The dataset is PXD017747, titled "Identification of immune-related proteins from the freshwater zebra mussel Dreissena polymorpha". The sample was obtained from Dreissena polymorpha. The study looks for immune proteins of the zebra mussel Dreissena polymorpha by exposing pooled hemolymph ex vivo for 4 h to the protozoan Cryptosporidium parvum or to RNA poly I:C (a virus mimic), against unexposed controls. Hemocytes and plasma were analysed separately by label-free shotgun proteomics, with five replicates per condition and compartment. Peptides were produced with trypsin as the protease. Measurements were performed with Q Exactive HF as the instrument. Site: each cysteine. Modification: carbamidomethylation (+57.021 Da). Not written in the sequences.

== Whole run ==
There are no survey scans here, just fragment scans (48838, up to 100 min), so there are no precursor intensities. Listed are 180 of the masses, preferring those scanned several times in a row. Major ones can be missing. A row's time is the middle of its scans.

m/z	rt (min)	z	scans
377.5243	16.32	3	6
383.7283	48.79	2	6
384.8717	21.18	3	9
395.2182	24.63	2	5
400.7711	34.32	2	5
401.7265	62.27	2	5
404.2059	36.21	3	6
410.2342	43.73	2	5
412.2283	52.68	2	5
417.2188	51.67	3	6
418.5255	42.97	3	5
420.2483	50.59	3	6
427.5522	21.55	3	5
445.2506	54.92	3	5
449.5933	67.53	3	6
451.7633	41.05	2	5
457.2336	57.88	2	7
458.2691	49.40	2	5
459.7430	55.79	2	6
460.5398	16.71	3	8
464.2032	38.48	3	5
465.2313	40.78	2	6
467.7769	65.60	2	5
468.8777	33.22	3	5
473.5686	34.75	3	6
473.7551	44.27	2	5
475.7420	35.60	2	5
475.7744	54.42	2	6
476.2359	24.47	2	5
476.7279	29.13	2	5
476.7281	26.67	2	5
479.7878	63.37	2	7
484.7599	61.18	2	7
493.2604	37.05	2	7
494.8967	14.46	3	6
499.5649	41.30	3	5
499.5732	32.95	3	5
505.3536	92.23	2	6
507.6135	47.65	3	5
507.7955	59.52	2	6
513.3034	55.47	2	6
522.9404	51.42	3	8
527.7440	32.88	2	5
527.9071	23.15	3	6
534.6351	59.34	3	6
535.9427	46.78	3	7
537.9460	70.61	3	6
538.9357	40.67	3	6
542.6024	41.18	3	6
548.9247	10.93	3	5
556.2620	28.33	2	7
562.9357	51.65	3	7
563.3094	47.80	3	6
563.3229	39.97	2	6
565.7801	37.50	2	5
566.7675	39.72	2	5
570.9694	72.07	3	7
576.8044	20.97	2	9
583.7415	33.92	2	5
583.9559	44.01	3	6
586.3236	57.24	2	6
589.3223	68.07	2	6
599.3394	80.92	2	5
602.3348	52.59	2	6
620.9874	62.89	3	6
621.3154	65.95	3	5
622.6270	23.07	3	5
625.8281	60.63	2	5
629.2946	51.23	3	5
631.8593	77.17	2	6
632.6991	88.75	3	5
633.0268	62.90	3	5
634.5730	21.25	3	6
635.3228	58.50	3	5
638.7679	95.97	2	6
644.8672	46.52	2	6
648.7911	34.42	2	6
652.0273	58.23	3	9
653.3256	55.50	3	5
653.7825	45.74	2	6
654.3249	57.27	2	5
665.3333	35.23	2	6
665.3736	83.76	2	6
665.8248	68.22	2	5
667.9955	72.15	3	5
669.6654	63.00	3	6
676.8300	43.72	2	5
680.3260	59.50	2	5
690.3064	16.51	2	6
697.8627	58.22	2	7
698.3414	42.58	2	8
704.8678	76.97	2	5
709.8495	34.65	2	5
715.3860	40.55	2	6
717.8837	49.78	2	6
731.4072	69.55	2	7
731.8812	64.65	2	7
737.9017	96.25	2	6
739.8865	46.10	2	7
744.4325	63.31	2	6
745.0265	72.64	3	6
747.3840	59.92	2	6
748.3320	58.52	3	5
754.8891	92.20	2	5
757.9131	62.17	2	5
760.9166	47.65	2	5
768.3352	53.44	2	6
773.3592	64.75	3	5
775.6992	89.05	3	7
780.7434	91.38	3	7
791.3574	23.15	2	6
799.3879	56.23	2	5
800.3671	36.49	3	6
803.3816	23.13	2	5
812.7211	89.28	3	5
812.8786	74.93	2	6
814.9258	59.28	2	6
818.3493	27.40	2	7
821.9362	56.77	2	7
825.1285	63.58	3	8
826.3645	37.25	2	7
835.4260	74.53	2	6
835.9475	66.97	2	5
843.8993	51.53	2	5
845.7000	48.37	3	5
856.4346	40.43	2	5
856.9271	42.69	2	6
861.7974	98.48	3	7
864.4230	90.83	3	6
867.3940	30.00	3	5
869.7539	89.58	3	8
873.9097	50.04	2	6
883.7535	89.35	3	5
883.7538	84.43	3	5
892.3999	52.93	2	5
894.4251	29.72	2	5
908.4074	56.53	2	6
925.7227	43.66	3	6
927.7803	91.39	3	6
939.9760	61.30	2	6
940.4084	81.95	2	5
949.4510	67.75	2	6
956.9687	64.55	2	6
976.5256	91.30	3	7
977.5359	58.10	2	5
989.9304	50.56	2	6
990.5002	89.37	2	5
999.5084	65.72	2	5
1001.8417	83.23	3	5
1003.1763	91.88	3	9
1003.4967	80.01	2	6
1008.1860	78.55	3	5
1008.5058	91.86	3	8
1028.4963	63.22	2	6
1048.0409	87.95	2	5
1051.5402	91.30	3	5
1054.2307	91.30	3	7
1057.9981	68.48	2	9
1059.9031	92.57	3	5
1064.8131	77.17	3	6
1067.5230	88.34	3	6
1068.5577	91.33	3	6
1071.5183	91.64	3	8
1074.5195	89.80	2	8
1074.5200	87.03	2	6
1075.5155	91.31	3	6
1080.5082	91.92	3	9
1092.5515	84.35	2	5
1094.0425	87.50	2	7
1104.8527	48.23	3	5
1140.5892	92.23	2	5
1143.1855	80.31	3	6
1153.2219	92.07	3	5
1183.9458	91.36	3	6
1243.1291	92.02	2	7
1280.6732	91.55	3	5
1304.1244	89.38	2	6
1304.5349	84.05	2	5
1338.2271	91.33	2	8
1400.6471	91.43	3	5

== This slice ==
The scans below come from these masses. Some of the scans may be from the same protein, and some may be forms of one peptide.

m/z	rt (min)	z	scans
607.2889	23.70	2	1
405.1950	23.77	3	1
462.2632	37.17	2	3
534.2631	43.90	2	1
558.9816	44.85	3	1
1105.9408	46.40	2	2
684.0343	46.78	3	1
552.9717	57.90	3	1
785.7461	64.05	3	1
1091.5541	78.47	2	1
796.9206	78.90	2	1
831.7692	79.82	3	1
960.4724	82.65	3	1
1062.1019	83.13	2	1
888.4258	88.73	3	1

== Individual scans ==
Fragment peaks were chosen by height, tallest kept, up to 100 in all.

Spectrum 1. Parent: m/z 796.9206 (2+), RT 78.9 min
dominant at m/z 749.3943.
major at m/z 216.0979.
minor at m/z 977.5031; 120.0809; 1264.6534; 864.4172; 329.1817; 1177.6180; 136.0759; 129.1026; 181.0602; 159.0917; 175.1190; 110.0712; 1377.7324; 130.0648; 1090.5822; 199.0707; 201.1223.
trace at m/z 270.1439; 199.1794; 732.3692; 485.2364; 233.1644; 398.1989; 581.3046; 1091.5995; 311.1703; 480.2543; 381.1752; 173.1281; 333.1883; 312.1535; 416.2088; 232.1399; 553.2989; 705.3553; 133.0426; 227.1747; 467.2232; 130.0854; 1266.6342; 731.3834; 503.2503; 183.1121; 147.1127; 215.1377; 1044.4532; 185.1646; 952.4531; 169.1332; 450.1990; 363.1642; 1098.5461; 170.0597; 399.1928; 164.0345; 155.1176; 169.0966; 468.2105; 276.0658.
Top candidate: SQLSSILDPATFTGR
Confidence in the match: 99%
Interpreted peaks: {"y7": 749.3943, "b2": 216.0979, "y9": 977.5031, "immonium F": 120.0809, "y12": 1264.6534, "y8": 864.4172, "b3": 329.1817, "y11": 1177.6180, "y1": 175.1190, "y13": 1377.7324, "y10": 1090.5822, "b2-17": 199.0707, "internal-LS": 201.1223, "internal-PAT": 270.1439, "internal-IL-28": 199.1794, "y7-17": 732.3692, "b5-18": 485.2364, "b4-18": 398.1989, "y5": 581.3046, "b3-18": 311.1703, "y4": 480.2543, "internal-LS-28": 173.1281, "y3": 333.1883, "b3-17": 312.1535, "b4": 416.2088, "y2": 232.1399, "internal-IL": 227.1747, "y7-18": 731.3834, "b5": 503.2503, "internal-LS-18": 183.1121, "b4-17": 399.1928, "internal-PA": 169.0966}

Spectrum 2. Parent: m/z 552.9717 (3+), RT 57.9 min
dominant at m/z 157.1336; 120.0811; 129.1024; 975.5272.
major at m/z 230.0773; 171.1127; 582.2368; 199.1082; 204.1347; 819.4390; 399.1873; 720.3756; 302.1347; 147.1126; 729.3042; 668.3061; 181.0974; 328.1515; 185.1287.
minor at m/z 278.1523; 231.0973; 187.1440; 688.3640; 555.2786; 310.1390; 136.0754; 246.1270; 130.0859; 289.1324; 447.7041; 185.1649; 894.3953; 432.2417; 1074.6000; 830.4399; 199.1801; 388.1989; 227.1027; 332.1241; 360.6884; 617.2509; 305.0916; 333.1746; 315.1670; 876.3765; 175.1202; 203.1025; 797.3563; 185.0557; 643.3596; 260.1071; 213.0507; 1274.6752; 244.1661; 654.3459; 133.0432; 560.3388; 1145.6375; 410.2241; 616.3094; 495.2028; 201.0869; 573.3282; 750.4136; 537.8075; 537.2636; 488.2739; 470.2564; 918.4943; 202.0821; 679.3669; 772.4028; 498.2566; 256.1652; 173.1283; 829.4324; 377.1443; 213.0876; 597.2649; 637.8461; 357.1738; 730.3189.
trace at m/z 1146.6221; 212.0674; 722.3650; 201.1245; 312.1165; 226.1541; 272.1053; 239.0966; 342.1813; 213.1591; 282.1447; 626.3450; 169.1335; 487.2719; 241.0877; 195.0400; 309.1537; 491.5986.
Top candidate: ALPTEAVGVVCKVEGK
Confidence in the match: 99%
Interpreted peaks: {"a2": 157.1336, "y1-18": 129.1024, "y9": 975.5272, "y2": 204.1347, "y7": 819.4390, "internal-PTEA": 399.1873, "y6": 720.3756, "internal-TEA": 302.1347, "y1": 147.1126, "internal-PTE": 328.1515, "b2": 185.1287, "y13^2": 688.3640, "internal-PTEAVG": 555.2786, "internal-PTE-18": 310.1390, "y1-17": 130.0859, "y4": 432.2417, "y10": 1074.6000, "internal-VCK": 388.1989, "y6^2": 360.6884, "y3": 333.1746, "y3-18": 315.1670, "y12": 1274.6752, "b13-17^2": 654.3459, "immonium C(cam)": 133.0432, "y5": 560.3388, "y11": 1145.6375, "y7^2": 410.2241, "y11^2": 573.3282, "y10^2": 537.8075, "y9^2": 488.2739, "y8": 918.4943, "y13-18^2": 679.3669, "internal-PTEAV": 498.2566, "internal-VGV": 256.1652, "y12^2": 637.8461, "internal-VVCK": 487.2719, "y14^3": 491.5986}

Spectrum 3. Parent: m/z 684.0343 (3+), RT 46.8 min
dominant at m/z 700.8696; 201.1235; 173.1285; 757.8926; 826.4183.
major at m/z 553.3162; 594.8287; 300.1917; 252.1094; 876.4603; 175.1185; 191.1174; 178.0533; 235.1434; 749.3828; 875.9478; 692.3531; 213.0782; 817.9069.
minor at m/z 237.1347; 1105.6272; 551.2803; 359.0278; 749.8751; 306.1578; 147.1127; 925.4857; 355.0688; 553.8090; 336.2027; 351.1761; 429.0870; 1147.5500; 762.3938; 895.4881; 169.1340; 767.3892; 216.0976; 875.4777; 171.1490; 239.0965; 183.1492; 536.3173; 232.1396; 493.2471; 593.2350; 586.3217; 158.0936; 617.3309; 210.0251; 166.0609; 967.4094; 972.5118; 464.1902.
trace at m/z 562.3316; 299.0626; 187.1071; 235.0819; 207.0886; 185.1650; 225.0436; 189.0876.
Top candidate: unassigned

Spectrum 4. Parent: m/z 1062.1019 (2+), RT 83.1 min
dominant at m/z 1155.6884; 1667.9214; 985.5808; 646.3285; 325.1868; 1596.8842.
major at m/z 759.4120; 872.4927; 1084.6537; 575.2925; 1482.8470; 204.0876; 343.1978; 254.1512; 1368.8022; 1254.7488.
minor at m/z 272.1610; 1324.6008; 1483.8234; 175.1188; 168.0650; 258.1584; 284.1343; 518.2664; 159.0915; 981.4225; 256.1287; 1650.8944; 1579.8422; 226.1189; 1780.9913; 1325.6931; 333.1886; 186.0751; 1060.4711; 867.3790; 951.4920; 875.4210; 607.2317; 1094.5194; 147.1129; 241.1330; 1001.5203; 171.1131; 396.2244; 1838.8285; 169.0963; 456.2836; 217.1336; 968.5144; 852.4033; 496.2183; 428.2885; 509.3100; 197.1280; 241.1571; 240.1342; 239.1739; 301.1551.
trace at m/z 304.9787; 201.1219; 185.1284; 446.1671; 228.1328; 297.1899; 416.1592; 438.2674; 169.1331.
Top candidate: GLTAIANNNVAVLLLAGGQGTR
Confidence in the match: 99%
Interpreted peaks: {"y12": 1155.6884, "y17": 1667.9214, "y10": 985.5808, "y7": 646.3285, "b4-18": 325.1868, "y16": 1596.8842, "y8": 759.4120, "y9": 872.4927, "y11": 1084.6537, "y6": 575.2925, "y15": 1482.8470, "b4": 343.1978, "b3-18": 254.1512, "y14": 1368.8022, "y13": 1254.7488, "b3": 272.1610, "y1": 175.1188, "y2-18": 258.1584, "y5": 518.2664, "y17-17": 1650.8944, "y16-17": 1579.8422, "y18": 1780.9913, "y3": 333.1886, "b10-17": 951.4920, "b2": 171.1131, "b5": 456.2836, "b10": 968.5144, "a5": 428.2885, "b6-18": 509.3100, "internal-AI": 185.1284, "b5-18": 438.2674}
Likely co-fragmented peptide: WVPASCVETINFLCYHAG (2+), giving y3 284.1343, y5 607.2317, y7 867.3790, y8 981.4225, y11 1324.6008, y16 1838.8285

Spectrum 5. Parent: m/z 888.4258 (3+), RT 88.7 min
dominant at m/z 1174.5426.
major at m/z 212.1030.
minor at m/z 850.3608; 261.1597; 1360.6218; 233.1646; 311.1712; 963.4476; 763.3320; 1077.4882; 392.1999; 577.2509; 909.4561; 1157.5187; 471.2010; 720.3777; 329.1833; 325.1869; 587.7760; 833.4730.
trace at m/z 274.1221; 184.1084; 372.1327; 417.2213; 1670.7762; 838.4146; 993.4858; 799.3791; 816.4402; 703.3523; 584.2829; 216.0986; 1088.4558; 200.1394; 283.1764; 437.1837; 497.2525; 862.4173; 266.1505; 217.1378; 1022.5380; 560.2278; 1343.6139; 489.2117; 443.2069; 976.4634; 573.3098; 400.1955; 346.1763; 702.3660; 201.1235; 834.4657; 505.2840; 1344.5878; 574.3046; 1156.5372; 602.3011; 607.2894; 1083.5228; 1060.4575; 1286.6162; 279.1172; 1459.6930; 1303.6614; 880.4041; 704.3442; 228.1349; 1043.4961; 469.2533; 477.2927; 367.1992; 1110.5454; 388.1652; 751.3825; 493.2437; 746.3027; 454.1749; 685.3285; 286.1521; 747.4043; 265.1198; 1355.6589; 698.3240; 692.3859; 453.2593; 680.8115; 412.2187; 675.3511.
Top candidate: IFMITNLCPNVWPNLSWCNQR
Confidence in the match: 99%
Interpreted peaks: {"y9": 1174.5426, "internal-PN": 212.1030, "y6": 850.3608, "b2": 261.1597, "y10": 1360.6218, "a2": 233.1646, "internal-PNV": 311.1712, "y7": 963.4476, "y5": 763.3320, "y8": 1077.4882, "b3": 392.1999, "y4": 577.2509, "y9-17": 1157.5187, "internal-CPNV": 471.2010, "b6": 720.3777, "internal-ITN": 329.1833, "internal-PNL": 325.1869, "y9^2": 587.7760, "internal-PN-28": 184.1084, "internal-CPN": 372.1327, "y3": 417.2213, "y13": 1670.7762, "b8": 993.4858, "b7-17": 816.4402, "b6-17": 703.3523, "internal-TN": 216.0986, "internal-NL-28": 200.1394, "internal-PNVW": 497.2525, "y4-17": 560.2278, "internal-TNLC": 489.2117, "b8-17": 976.4634, "y3-17": 400.1955, "b6-18": 702.3660, "internal-LS": 201.1235, "b4": 505.2840, "y9-18": 1156.5372, "y8-17": 1060.4575, "b11-17": 1286.6162, "internal-FM": 279.1172, "y11": 1459.6930, "b11": 1303.6614, "internal-NL": 228.1349, "a4": 477.2927, "internal-NLC": 388.1652, "y5-17": 746.3027, "y2-17": 286.1521, "y10^2": 680.8115, "internal-PNLS": 412.2187}
Likely co-fragmented peptide: LCYVALDFEQEM(+15.99)QIASTSSSLEK (3+), giving b2 274.1221, b3 437.1837, b5 607.2894, y7 751.3825, y8 838.4146, y9 909.4561, y10 1022.5380

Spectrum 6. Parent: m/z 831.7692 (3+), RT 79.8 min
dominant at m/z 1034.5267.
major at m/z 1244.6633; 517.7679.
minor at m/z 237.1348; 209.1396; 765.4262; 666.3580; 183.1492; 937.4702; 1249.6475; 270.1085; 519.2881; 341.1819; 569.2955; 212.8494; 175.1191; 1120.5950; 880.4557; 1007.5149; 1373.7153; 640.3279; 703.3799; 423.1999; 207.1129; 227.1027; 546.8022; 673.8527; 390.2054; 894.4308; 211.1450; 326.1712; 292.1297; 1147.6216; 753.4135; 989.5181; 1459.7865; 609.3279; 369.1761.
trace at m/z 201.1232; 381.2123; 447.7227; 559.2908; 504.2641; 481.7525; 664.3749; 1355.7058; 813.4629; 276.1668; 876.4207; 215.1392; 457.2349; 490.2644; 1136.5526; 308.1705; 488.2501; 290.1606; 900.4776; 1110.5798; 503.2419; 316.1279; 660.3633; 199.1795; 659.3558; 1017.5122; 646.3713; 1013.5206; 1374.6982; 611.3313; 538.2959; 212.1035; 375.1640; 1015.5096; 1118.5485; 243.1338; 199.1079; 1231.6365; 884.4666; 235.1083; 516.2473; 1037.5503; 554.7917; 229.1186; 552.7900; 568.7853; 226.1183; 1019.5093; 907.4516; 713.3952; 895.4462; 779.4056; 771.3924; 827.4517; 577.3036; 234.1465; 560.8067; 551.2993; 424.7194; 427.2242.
Top candidate: HVADKLDDLLEPLPGDVFGSVTR
Confidence in the match: 99%
Interpreted peaks: {"y10": 1034.5267, "y12": 1244.6633, "y10^2": 517.7679, "b2": 237.1348, "a2": 209.1396, "y7": 765.4262, "y6": 666.3580, "internal-PL-28": 183.1492, "y9": 937.4702, "b11": 1249.6475, "internal-PGD": 270.1085, "y5": 519.2881, "y1": 175.1191, "b10": 1120.5950, "y8": 880.4557, "b9": 1007.5149, "y13": 1373.7153, "b4": 423.1999, "internal-EP": 227.1027, "b12^2": 673.8527, "b7^2": 390.2054, "b8": 894.4308, "internal-PL": 211.1450, "internal-FGS": 292.1297, "y11": 1147.6216, "b9-18": 989.5181, "b13": 1459.7865, "internal-PGDV": 369.1761, "internal-VT": 201.1232, "b8^2": 447.7227, "b9^2": 504.2641, "b6": 664.3749, "y13-18": 1355.7058, "y2": 276.1668, "b8-18": 876.4207, "internal-LE-28": 215.1392, "b3": 308.1705, "b3-18": 290.1606, "y10-17": 1017.5122, "b6-18": 646.3713, "b4^2": 212.1035, "internal-LE": 243.1338, "internal-EP-28": 199.1079, "b11-18": 1231.6365, "internal-PGDVF": 516.2473, "internal-LD": 229.1186, "b7": 779.4056, "b10^2": 560.8067, "b5": 551.2993}

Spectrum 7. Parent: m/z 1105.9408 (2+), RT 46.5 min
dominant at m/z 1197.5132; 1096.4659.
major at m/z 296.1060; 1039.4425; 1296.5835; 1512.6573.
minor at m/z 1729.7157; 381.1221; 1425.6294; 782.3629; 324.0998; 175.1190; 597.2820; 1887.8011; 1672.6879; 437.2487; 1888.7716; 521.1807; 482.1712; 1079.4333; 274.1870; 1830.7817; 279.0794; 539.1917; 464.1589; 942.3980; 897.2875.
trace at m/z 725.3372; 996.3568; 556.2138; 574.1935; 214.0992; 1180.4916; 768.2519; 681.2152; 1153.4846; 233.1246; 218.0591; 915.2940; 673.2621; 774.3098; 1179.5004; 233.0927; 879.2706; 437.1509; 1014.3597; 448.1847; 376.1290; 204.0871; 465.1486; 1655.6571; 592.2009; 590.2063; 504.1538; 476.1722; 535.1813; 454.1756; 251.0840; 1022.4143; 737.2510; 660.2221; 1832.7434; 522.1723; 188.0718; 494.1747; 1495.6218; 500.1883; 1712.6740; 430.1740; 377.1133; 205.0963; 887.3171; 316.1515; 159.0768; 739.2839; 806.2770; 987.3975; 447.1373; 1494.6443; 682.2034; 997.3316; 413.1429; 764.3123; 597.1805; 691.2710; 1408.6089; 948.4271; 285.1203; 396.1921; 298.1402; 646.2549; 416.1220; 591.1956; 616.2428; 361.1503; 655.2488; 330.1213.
Top candidate: CYGTGCSEVTGPCGQCYVR
Confidence in the match: 75%
Interpreted peaks: {"y10": 1197.5132, "y9": 1096.4659, "a2": 296.1060, "y8": 1039.4425, "y11": 1296.5835, "y13": 1512.6573, "y15": 1729.7157, "b3": 381.1221, "y12": 1425.6294, "y6": 782.3629, "b2": 324.0998, "y1": 175.1190, "y4": 597.2820, "y14": 1672.6879, "y3": 437.2487, "b5-18": 521.1807, "b4": 482.1712, "y9-17": 1079.4333, "y2": 274.1870, "b5": 539.1917, "b4-18": 464.1589, "y7": 942.3980, "b8-18": 897.2875, "y5": 725.3372, "b9-18": 996.3568, "y10-17": 1180.4916, "b7-18": 768.2519, "b6-18": 681.2152, "internal-GC": 218.0591, "b8": 915.2940, "y10-18": 1179.5004, "b9": 1014.3597, "internal-GTGC": 376.1290, "y14-17": 1655.6571, "a4": 454.1756, "y8-17": 1022.4143, "y13-17": 1495.6218, "y15-17": 1712.6740, "internal-CSE": 377.1133, "internal-SEV": 316.1515, "internal-GT": 159.0768, "y13-18": 1494.6443, "y12-17": 1408.6089, "internal-SEV-18": 298.1402}

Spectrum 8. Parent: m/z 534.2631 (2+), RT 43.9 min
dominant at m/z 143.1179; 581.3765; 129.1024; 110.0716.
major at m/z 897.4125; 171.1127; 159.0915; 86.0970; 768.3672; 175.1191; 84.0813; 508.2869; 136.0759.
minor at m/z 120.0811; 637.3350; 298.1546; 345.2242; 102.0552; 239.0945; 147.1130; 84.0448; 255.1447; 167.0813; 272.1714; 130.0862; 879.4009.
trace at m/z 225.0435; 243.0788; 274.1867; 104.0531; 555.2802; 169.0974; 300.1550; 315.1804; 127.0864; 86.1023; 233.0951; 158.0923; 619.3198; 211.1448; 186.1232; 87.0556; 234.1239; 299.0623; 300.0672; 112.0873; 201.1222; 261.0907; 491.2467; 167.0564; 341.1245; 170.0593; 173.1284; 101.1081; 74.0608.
Top candidate: AVEMEYAVR
Confidence in the match: 99%
Interpreted peaks: {"a2": 143.1179, "y7": 897.4125, "b2": 171.1127, "y6": 768.3672, "y1": 175.1191, "y4": 508.2869, "immonium Y": 136.0759, "y5": 637.3350, "y3": 345.2242, "immonium E": 102.0552, "immonium E-18": 84.0448, "y7-18": 879.4009, "internal-EM-18": 243.0788, "y2": 274.1867, "immonium M": 104.0531, "b3": 300.1550, "internal-EM-28": 233.0951, "y1-17": 158.0923, "y5-18": 619.3198, "immonium R-17": 112.0873, "internal-EM": 261.0907}

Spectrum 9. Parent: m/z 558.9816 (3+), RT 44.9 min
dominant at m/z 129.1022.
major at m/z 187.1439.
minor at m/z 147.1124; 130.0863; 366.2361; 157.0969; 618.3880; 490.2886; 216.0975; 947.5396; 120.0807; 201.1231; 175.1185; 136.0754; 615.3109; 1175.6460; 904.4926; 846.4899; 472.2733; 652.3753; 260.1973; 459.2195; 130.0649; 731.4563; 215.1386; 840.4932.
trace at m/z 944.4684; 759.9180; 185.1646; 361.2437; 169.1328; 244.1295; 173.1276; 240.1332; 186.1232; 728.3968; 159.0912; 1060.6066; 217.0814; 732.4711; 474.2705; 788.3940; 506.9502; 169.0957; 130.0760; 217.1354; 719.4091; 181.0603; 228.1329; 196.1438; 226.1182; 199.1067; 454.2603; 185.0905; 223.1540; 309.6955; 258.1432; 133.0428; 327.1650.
Top candidate: GVSQKDITDLKETLK
Confidence in the match: 99%
Interpreted peaks: {"a2": 129.1022, "internal-IT-28": 187.1439, "y1": 147.1124, "y1-17": 130.0863, "y6^2": 366.2361, "b2": 157.0969, "y5": 618.3880, "y4": 490.2886, "internal-SQ": 216.0975, "y8": 947.5396, "b6": 615.3109, "y10": 1175.6460, "y7": 846.4899, "y4-18": 472.2733, "y11^2": 652.3753, "y2": 260.1973, "internal-SQKD": 459.2195, "y6": 731.4563, "internal-IT": 215.1386, "b9": 944.4684, "y13^2": 759.9180, "y3": 361.2437, "b3": 244.1295, "internal-KE-18": 240.1332, "b7": 728.3968, "y9": 1060.6066, "internal-TD": 217.0814, "y8^2": 474.2705, "y13^3": 506.9502, "b3-18": 226.1182, "y5^2": 309.6955, "internal-KE": 258.1432}

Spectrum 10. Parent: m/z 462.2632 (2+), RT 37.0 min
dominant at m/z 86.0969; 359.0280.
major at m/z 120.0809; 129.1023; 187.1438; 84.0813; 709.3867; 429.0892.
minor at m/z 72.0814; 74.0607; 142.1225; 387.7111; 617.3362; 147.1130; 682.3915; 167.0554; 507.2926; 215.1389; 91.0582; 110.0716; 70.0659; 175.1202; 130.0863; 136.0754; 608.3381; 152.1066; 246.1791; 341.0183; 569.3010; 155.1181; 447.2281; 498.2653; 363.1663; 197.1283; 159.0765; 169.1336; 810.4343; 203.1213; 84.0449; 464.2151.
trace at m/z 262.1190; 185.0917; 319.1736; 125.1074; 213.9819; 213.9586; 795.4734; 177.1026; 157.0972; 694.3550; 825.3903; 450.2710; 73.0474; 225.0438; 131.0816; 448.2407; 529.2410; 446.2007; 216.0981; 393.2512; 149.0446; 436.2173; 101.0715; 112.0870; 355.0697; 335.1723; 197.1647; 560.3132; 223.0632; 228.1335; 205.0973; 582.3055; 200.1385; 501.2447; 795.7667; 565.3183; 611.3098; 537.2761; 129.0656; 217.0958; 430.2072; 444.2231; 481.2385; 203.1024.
Top candidate: LTTTGGFVK
Confidence in the match: 99%
Interpreted peaks: {"immonium L/I": 86.0969, "immonium F": 120.0809, "y1-18": 129.1023, "a2": 187.1438, "immonium K-17": 84.0813, "y7": 709.3867, "immonium V": 72.0814, "immonium T": 74.0607, "y1": 147.1130, "y5": 507.2926, "b2": 215.1389, "y1-17": 130.0863, "y6": 608.3381, "y2": 246.1791, "internal-TGGF": 363.1663, "b2-18": 197.1283, "y8": 810.4343, "internal-GGF": 262.1190, "y4": 450.2710, "internal-TGG": 216.0981, "y3": 393.2512}

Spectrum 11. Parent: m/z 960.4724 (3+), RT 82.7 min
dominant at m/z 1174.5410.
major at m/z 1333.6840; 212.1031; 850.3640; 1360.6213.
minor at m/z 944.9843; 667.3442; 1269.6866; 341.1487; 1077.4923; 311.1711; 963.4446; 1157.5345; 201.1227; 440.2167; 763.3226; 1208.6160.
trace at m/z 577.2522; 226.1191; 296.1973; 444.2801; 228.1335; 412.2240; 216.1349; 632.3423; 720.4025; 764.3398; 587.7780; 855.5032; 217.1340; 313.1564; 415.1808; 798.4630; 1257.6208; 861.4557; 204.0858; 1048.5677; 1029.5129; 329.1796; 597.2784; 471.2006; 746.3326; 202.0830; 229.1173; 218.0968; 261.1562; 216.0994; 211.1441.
Top candidate: SKIFMITNLCPNVWPNLSWCNQR as its M+1 isotope
Confidence in the match: 98%
Interpreted peaks: {"y9": 1174.5410, "internal-PN": 212.1031, "y6": 850.3640, "y10": 1360.6213, "y8": 1077.4923, "internal-PNV": 311.1711, "y7": 963.4446, "y9-17": 1157.5345, "internal-LS": 201.1227, "y5": 763.3226, "b10": 1208.6160, "y4": 577.2522, "internal-NL": 228.1335, "b2": 216.1349, "b6": 720.4025, "y9^2": 587.7780, "b9": 1048.5677, "internal-ITN": 329.1796, "internal-CPNV": 471.2006, "internal-TN": 216.0994}

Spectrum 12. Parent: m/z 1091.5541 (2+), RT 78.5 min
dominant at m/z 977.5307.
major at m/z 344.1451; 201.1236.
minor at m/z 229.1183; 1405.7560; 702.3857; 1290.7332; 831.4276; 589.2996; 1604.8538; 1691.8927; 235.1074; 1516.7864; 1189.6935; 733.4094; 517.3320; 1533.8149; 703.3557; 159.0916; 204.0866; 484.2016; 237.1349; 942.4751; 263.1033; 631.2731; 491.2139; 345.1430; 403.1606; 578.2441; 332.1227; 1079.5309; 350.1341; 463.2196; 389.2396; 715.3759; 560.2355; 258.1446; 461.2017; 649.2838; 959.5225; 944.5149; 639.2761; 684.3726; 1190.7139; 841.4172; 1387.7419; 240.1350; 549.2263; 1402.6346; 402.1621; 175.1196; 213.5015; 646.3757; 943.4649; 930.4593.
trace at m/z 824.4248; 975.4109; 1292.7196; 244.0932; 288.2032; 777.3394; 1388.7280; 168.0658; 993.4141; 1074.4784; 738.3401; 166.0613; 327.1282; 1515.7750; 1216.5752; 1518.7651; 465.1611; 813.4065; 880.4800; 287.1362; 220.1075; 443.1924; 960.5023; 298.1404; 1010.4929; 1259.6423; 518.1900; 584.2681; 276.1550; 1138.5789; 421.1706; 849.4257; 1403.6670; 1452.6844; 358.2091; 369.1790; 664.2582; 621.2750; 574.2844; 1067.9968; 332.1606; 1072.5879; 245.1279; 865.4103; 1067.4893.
Top candidate: no reliable match

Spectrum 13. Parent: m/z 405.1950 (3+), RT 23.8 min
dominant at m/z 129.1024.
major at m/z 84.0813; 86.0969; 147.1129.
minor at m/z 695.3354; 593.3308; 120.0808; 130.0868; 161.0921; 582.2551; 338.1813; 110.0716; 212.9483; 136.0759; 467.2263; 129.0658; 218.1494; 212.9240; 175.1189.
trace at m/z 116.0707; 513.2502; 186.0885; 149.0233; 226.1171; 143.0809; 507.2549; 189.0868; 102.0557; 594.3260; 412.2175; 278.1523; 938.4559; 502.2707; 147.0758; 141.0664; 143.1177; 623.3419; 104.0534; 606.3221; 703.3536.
Top candidate: TSSDKLDEYR
Confidence in the match: 99%
Interpreted peaks: {"immonium K-17": 84.0813, "immonium L/I": 86.0969, "y5": 695.3354, "a2": 161.0921, "y4": 582.2551, "y2": 338.1813, "immonium Y": 136.0759, "y3": 467.2263, "y1": 175.1189, "y8^2": 513.2502, "b2": 189.0868, "immonium E": 102.0557, "y6^2": 412.2175, "y7": 938.4559}

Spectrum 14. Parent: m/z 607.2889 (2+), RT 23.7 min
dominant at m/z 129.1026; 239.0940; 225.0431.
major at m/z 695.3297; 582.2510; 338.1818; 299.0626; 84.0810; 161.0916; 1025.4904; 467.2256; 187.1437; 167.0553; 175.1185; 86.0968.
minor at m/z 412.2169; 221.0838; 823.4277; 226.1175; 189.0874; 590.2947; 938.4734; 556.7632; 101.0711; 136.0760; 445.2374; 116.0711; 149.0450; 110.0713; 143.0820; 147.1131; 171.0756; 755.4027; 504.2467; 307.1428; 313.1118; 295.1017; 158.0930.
Same neutral mass as scan 13, in a different charge state and at about the same time. Shared peaks include scan 13's b2, y1, y2, y3, y4, y5 and y6^2.
Top candidate: TSSDKLDEYR
Confidence in the match: 99%
Interpreted peaks: {"y5": 695.3297, "y4": 582.2510, "y2": 338.1818, "immonium K-17": 84.0810, "a2": 161.0916, "y8": 1025.4904, "y3": 467.2256, "y1": 175.1185, "immonium L/I": 86.0968, "y6^2": 412.2169, "y6": 823.4277, "b2": 189.0874, "y9^2": 556.7632, "immonium Y": 136.0760, "b2-18": 171.0756, "y8-18^2": 504.2467, "y1-17": 158.0930}

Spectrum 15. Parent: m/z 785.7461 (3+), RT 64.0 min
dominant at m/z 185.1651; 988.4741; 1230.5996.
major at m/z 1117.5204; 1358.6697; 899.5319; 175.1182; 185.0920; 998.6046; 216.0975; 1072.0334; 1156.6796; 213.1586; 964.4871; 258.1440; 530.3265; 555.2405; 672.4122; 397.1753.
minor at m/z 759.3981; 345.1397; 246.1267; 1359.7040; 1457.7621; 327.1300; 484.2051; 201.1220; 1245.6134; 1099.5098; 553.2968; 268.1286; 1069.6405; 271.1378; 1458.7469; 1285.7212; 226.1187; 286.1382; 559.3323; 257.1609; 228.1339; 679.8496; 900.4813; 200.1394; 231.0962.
Top candidate: VLSQEAGNVVKLEGGDNDLLER
Confidence in the match: 90%
Interpreted peaks: {"a2": 185.1651, "y9": 988.4741, "y11": 1230.5996, "y10": 1117.5204, "y12": 1358.6697, "y1": 175.1182, "internal-SQ": 216.0975, "y20^2": 1072.0334, "b2": 213.1586, "y18^2": 964.4871, "y4": 530.3265, "y6": 759.3981, "internal-SQE": 345.1397, "y13": 1457.7621, "internal-SQE-18": 327.1300, "internal-LS": 201.1220, "y10-18": 1099.5098, "internal-GNV": 271.1378, "y12^2": 679.8496}

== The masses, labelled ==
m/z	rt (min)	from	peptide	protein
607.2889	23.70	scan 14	TSSDKLDEYR	UDP-N-acetylglucosamine diphosphorylase (A0A9D4N328)
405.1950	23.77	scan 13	TSSDKLDEYR	UDP-N-acetylglucosamine diphosphorylase (A0A9D4N328)
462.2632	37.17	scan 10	LTTTGGFVK	Cellulase (A0A9D4HNF6)
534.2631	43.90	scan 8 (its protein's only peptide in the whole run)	AVEMEYAVR	alanine transaminase (A0A9D4MPQ3) (rests on one peptide)
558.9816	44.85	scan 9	GVSQKDITDLKETLK	Uncharacterized protein (A0A9D4HL40)
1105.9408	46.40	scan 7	CYGTGCSEVTGPCGQCYVR (uncertain)	-
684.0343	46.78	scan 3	not assigned	-
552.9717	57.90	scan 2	ALPTEAVGVVCKVEGK	UDP-N-acetylglucosamine diphosphorylase (A0A9D4N328)
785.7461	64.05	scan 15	VLSQEAGNVVKLEGGDNDLLER	Adenylosuccinate lyase (A0A9D4LRW3)
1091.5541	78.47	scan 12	not assigned	-
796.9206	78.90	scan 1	SQLSSILDPATFTGR	Adenylosuccinate lyase (A0A9D4LRW3)
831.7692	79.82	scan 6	HVADKLDDLLEPLPGDVFGSVTR	UDP-N-acetylglucosamine diphosphorylase (A0A9D4N328)
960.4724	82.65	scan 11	SKIFMITNLCPNVWPNLSWCNQR as its M+1 isotope	Cellulase (A0A9D4HNF6)
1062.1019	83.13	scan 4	GLTAIANNNVAVLLLAGGQGTR	UDP-N-acetylglucosamine diphosphorylase (A0A9D4N328)
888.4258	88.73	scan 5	IFMITNLCPNVWPNLSWCNQR	Cellulase (A0A9D4HNF6)

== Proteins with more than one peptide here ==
- Scans 1 and 15: 2 peptides of Adenylosuccinate lyase (DPMN_026088, A0A9D4LRW3). These scans cover residues 445-466 and 478-492 of its 524 residues.
- Scans 2, 4, 6, 13 and 14: 4 peptides of UDP-N-acetylglucosamine diphosphorylase (DPMN_012763, A0A9D4N328). These scans cover residues 88-120, 123-144 and 312-327 of its 548 residues.
- Scans 5, 10 and 11: 3 peptides of Cellulase (DPMN_050895, A0A9D4HNF6). These scans cover residues 94-102 and 113-135 of its 206 residues.